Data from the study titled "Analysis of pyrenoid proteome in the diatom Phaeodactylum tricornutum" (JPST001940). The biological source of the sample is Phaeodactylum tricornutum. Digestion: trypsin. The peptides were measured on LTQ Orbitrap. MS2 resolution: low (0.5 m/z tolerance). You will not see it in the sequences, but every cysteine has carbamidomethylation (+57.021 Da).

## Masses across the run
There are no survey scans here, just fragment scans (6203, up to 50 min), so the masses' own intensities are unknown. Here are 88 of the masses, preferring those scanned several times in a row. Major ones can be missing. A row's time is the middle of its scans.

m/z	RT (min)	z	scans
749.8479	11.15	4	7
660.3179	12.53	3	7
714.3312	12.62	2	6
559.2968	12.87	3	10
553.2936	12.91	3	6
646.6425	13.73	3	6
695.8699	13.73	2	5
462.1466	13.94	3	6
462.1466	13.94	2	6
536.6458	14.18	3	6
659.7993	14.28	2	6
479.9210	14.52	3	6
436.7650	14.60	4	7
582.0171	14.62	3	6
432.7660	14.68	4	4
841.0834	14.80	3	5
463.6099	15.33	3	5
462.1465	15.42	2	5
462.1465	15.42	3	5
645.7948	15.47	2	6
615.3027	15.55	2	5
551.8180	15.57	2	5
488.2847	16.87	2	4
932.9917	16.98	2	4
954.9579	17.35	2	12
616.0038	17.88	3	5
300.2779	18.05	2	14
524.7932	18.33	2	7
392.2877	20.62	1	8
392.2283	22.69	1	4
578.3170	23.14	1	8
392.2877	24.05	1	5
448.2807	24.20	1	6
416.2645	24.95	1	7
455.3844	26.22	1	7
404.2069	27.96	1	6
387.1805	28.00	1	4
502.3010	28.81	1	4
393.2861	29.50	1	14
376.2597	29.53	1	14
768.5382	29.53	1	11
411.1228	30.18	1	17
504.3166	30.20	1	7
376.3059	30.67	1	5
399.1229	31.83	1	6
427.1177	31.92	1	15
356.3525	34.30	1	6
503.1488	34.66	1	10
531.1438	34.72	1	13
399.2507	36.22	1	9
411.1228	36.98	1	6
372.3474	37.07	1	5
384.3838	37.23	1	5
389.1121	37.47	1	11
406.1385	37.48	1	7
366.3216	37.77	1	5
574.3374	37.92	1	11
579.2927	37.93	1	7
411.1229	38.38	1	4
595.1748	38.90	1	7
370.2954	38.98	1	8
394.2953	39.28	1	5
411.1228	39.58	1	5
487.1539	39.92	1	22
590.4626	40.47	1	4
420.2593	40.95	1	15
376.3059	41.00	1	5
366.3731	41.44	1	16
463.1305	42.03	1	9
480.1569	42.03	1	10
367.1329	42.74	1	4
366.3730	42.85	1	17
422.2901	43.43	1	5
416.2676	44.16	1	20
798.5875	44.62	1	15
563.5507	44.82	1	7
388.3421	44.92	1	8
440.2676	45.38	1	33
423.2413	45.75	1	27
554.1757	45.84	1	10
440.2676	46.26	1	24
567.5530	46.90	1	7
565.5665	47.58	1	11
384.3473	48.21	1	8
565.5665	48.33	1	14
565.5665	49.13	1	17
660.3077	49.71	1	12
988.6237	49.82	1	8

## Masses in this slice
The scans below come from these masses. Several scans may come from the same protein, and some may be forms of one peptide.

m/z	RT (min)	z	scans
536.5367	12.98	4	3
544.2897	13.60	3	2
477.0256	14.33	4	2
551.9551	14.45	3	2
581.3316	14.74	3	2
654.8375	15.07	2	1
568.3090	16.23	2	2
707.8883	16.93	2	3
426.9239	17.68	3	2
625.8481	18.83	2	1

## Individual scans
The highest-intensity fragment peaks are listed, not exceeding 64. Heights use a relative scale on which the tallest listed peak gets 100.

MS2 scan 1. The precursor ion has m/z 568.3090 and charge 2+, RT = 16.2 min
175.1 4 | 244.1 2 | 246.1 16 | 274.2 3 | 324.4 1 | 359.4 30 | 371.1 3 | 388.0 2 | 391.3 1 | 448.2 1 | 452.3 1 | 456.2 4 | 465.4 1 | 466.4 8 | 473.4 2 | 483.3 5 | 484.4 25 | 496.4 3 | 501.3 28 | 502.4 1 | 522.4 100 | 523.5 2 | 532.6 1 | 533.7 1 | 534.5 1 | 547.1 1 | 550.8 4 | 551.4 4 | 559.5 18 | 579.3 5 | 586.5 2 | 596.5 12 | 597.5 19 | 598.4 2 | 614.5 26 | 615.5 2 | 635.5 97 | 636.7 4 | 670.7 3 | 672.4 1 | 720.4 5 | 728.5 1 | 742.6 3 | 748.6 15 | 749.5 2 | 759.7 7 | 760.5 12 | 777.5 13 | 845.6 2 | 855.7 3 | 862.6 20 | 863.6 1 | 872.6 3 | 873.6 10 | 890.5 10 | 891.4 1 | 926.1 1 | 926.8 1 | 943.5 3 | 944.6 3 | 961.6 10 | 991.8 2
Candidates, best first:
1) SGENLLYLAR (confidence 99%)
Assigned peaks: 359.4 (y3), 522.4 (y4), 635.5 (y5), 748.6 (y6), 862.6 (y7), 496.4 (y8^2), 274.2 (b3), 501.3 (b5), 614.5 (b6), 777.5 (b7), 890.5 (b8), 961.6 (b9), 371.1 (b4-NH3), 483.3 (b5-H2O), 484.4 (b5-NH3), 596.5 (b6-H2O), 597.5 (b6-NH3), 760.5 (b7-NH3), 872.6 (b8-H2O), 873.6 (b8-NH3), 943.5 (b9-H2O), 473.4 (a5), 586.5 (a6), 246.1 (a3 or y2), 559.5 (p-H2O^2), 502.4 (b5 M+1), 523.5 (y4 M+1), 598.4 (b6-NH3 M+1), 615.5 (b6 M+1), 863.6 (y7 M+1), 891.4 (b8 M+1)

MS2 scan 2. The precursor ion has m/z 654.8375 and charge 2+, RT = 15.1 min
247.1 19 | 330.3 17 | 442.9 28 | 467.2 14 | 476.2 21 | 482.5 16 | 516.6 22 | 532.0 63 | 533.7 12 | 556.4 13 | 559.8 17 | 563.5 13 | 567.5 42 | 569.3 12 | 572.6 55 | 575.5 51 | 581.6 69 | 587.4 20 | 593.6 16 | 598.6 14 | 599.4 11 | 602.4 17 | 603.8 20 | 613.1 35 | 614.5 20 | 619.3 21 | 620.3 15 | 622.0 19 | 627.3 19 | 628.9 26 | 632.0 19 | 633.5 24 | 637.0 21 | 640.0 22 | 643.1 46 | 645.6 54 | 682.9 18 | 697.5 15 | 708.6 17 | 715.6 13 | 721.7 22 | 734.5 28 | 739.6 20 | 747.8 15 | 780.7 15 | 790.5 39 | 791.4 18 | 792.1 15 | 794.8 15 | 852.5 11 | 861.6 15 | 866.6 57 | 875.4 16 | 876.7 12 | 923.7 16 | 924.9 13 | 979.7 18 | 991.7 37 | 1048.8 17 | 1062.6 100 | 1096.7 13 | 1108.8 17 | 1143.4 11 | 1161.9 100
Candidates, best first:
1) LSELGSKFEAVE (confidence 99%)
Assigned peaks: 247.1 (y2), 866.6 (y8), 979.7 (y9), 1108.8 (y10), 598.6 (y11^2), 330.3 (b3), 587.4 (b6), 715.6 (b7), 991.7 (b9), 1062.6 (b10), 532.0 (b10^2), 1161.9 (b11), 581.6 (b11^2), 569.3 (b6-H2O), 697.5 (b7-H2O), 645.6 (p-H2O^2)

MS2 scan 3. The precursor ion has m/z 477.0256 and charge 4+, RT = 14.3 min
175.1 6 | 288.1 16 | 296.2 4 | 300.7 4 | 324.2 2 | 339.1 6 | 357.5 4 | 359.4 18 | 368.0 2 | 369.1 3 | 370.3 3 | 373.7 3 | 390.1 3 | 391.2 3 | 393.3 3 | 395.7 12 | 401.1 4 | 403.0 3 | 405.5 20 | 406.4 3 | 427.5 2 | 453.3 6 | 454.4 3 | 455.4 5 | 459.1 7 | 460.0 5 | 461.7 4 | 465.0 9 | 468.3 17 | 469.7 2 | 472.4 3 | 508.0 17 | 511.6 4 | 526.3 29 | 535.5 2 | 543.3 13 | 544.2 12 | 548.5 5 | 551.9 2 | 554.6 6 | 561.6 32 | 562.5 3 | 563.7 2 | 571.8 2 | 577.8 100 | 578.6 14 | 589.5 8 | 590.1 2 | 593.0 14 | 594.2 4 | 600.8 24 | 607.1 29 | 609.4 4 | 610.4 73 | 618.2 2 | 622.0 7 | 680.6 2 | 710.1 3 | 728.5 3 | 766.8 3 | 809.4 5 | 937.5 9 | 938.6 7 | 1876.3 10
Candidates, best first:
1) SSAQIIKYPIITDKATR (confidence 99%)
Assigned peaks: 590.1 (y5), 403.0 (y7^2), 508.0 (y9^2), 339.1 (y9^3), 589.5 (y10^2), 710.1 (y12^2), 766.8 (y13^2), 607.1 (y16^3), 728.5 (b7), 600.8 (y16-H2O^3), 577.8 (y15^3 or b16^3)

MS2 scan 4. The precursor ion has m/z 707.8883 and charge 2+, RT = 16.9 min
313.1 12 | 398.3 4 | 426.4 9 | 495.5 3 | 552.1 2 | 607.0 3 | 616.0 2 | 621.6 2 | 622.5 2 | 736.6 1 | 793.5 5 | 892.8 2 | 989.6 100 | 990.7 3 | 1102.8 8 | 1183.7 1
Candidates, best first:
1) IAQIPVGDEFLGR (confidence 99%)
Assigned peaks: 621.6 (y5), 793.5 (y7), 989.6 (y9), 1102.8 (y10), 616.0 (y11^2), 313.1 (b3), 426.4 (b4), 1183.7 (b11), 607.0 (y11-H2O^2), 398.3 (a4), 990.7 (y9 M+1)

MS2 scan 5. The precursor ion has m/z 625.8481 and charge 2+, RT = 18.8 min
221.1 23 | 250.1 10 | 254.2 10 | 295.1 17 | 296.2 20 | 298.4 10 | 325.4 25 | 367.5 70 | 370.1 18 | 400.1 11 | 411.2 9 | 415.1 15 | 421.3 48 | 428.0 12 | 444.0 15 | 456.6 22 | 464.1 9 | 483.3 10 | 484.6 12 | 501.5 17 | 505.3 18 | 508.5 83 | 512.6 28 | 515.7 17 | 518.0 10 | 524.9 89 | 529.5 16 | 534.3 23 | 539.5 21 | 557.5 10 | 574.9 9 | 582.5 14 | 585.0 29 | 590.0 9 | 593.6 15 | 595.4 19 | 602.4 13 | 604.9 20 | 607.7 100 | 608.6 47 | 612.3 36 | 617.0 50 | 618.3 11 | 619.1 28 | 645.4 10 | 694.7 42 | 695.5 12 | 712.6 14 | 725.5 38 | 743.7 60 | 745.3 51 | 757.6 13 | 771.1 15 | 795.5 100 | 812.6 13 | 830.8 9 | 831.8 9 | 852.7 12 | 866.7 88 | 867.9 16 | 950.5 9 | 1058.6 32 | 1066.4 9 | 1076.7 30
Candidates, best first:
1) ALSLATWSFVR (confidence 99%)
Assigned peaks: 421.3 (y3), 508.5 (y4), 694.7 (y5), 795.5 (y6), 866.7 (y7), 456.6 (b5), 557.5 (b6), 743.7 (b7), 830.8 (b8), 1076.7 (b10), 367.5 (b4-H2O), 539.5 (b6-H2O), 812.6 (b8-H2O), 617.0 (p-H2O^2), 695.5 (y5 M+1)

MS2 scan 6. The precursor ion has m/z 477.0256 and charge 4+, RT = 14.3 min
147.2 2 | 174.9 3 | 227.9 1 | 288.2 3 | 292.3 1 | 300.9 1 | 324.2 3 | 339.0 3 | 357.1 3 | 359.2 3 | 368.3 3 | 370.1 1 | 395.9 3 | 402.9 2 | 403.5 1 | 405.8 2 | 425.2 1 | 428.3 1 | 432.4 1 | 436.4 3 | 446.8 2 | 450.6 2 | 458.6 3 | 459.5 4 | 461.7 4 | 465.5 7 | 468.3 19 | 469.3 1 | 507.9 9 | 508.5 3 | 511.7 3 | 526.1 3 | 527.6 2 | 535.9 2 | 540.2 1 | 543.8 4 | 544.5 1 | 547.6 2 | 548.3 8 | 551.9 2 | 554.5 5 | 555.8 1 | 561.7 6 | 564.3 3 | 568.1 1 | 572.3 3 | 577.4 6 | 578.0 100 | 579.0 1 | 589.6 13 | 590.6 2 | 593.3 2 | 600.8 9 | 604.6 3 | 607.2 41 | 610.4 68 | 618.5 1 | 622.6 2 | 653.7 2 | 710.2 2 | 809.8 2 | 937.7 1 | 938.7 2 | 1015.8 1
Candidates, best first:
1) SSAQIIKYPIITDKATR (confidence 99%)
Assigned peaks: 507.9 (y9^2), 589.6 (y10^2), 600.8 (y16-H2O^3), 357.1 (b4-NH3), 578.0 (y15^3 or b16^3)

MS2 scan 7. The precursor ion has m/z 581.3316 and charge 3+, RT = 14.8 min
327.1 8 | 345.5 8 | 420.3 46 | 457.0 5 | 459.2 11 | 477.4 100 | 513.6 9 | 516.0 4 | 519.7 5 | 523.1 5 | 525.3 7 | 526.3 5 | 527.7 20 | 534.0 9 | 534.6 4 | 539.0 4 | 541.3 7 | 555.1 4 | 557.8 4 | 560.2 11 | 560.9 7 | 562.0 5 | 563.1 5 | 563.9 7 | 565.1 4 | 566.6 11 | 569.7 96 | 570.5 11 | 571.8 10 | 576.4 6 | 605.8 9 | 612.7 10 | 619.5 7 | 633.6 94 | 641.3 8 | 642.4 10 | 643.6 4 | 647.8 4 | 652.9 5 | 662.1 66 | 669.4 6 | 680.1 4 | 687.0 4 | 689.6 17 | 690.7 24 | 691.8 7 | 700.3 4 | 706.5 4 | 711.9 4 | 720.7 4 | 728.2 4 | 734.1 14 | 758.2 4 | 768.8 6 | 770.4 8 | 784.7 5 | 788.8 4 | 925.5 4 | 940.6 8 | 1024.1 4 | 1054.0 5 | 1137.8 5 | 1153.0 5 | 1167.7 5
Candidates, best first:
1) IAKGQVDEIVLVGGSTR (confidence 99%)
Assigned peaks: 420.3 (y4), 477.4 (y5), 576.4 (y6), 689.6 (y7), 516.0 (y10^2), 687.0 (y13^2), 527.7 (b10^2), 633.6 (b12^2), 662.1 (b13^2), 690.7 (b14^2), 734.1 (b15^2), 784.7 (b16^2), 459.2 (y5-H2O)

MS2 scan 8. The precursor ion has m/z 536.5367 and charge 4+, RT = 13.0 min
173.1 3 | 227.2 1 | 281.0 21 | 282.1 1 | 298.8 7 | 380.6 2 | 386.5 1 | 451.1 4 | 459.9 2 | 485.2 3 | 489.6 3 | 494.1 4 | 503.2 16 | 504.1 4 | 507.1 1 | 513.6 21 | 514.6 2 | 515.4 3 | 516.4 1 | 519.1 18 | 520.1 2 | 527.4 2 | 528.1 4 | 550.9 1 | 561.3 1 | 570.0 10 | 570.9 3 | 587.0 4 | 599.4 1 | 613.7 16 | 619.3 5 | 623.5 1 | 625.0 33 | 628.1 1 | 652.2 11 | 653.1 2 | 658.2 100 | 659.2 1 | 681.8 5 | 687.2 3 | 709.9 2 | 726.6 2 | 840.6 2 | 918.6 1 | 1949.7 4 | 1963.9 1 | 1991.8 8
Candidates, best first:
1) TAVNNRDFSIGKNPNPASIK (confidence 99%)
Assigned peaks: 515.4 (y5), 485.2 (y9^2), 513.6 (y10^2), 570.0 (y11^2), 613.7 (y12^2), 687.2 (y13^2), 587.0 (y16^3), 625.0 (y17^3), 658.2 (y18^3), 173.1 (b2), 459.9 (b8^2), 503.2 (b9^2), 652.2 (b12^2 or y18-NH3^3), 516.4 (y5 M+1)

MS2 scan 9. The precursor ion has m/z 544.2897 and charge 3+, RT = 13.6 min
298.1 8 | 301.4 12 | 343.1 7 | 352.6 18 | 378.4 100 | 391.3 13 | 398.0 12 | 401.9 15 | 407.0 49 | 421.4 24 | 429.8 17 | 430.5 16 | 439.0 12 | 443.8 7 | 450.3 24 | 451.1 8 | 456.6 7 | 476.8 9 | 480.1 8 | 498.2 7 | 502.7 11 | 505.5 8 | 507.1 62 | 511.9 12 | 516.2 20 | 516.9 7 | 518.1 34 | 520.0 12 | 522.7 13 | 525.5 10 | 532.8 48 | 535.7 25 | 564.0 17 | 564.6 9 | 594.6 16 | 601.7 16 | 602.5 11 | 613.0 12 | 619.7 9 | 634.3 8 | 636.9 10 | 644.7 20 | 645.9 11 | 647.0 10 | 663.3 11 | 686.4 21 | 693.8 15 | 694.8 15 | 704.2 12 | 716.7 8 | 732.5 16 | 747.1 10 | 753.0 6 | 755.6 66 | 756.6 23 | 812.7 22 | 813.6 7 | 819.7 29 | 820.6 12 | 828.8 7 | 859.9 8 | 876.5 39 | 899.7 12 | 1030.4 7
Candidates, best first:
1) NKVYNLSGPGPITDR (confidence 99%)
Assigned peaks: 391.3 (y3), 601.7 (y5), 755.6 (y7), 378.4 (y7^2), 812.7 (y8), 407.0 (y8^2), 899.7 (y9), 450.3 (y9^2), 507.1 (y10^2), 564.0 (y11^2), 505.5 (b4), 619.7 (b5), 732.5 (b6), 819.7 (b7), 876.5 (b8), 439.0 (b8^2), 516.2 (b10^2), 756.6 (y7 M+1), 813.6 (y8 M+1), 820.6 (b7 M+1)

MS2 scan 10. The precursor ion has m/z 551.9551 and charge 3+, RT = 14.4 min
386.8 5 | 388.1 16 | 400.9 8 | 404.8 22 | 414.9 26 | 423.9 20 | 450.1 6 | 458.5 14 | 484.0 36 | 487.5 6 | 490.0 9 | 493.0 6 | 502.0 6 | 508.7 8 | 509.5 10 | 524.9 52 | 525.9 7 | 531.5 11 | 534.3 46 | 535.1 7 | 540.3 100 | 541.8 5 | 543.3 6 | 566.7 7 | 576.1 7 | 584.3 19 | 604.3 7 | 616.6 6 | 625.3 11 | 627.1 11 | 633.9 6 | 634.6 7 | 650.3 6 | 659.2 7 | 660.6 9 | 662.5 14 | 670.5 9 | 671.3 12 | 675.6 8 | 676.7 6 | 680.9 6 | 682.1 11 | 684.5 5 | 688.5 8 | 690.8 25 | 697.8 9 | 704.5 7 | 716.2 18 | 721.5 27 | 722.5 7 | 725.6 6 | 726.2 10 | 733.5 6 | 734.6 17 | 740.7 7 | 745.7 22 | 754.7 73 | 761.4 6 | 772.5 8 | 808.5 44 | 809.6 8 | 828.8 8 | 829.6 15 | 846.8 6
Candidates, best first:
1) QFKAEEISSM[+15.9949]VLQK (confidence 99%)
Assigned peaks: 487.5 (y4), 721.5 (y6), 808.5 (y7), 404.8 (y7^2), 509.5 (y13^3), 604.3 (b5), 733.5 (b6), 423.9 (b7^2), 584.3 (b10^2), 690.8 (b12^2), 754.7 (b13^2), 414.9 (b7-H2O^2), 722.5 (y6 M+1), 809.6 (y7 M+1)

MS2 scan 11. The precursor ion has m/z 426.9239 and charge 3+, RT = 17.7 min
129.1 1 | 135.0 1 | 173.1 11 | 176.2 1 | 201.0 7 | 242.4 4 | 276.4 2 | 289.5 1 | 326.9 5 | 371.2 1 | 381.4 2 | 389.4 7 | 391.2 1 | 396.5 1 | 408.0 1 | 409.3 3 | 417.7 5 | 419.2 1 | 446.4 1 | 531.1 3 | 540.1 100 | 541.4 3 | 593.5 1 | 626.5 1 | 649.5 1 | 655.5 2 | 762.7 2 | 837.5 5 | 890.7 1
Candidates, best first:
1) SILKPFGFLTR (confidence 99%)
Assigned peaks: 276.4 (y2), 389.4 (y3), 837.5 (y7), 540.1 (y9^2), 201.0 (b2), 890.7 (b8), 531.1 (y9-H2O^2), 173.1 (a2)

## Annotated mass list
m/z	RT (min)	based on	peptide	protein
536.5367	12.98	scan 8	TAVNNRDFSIGKNPNPASIK	psaD
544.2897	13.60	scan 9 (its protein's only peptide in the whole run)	NKVYNLSGPGPITDR	NAD(P)-binding domain-containing protein (A0A8J9SAC1) (rests on one peptide)
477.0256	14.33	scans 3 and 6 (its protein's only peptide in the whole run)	SSAQIIKYPIITDKATR	rpl23 (rests on one peptide)
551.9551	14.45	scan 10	QFKAEEISSM[+15.9949]VLQK	HSP70A
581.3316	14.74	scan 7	IAKGQVDEIVLVGGSTR	HSP70A
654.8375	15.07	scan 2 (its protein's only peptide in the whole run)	LSELGSKFEAVE	Plant heme peroxidase family profile domain-containing protein (B7G386) (rests on one peptide)
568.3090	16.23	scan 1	SGENLLYLAR	psaD
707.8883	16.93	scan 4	IAQIPVGDEFLGR	atpA
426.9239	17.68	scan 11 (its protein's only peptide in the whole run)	SILKPFGFLTR	rps9 (rests on one peptide)
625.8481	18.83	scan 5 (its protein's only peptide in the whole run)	ALSLATWSFVR	Uncharacterized protein (B7G0V7) (rests on one peptide)

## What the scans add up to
- Scans 1 and 8: 2 peptides of Photosystem I reaction center subunit II (psaD, A0A6B9XSC4). These scans cover residues 53-62 and 111-130 of its 139 residues.
- Scans 7 and 10: 2 peptides of Protein heat shock protein Hsp70 (HSP70A, B7FQ84). These scans cover residues 115-128 and 327-343 of its 653 residues.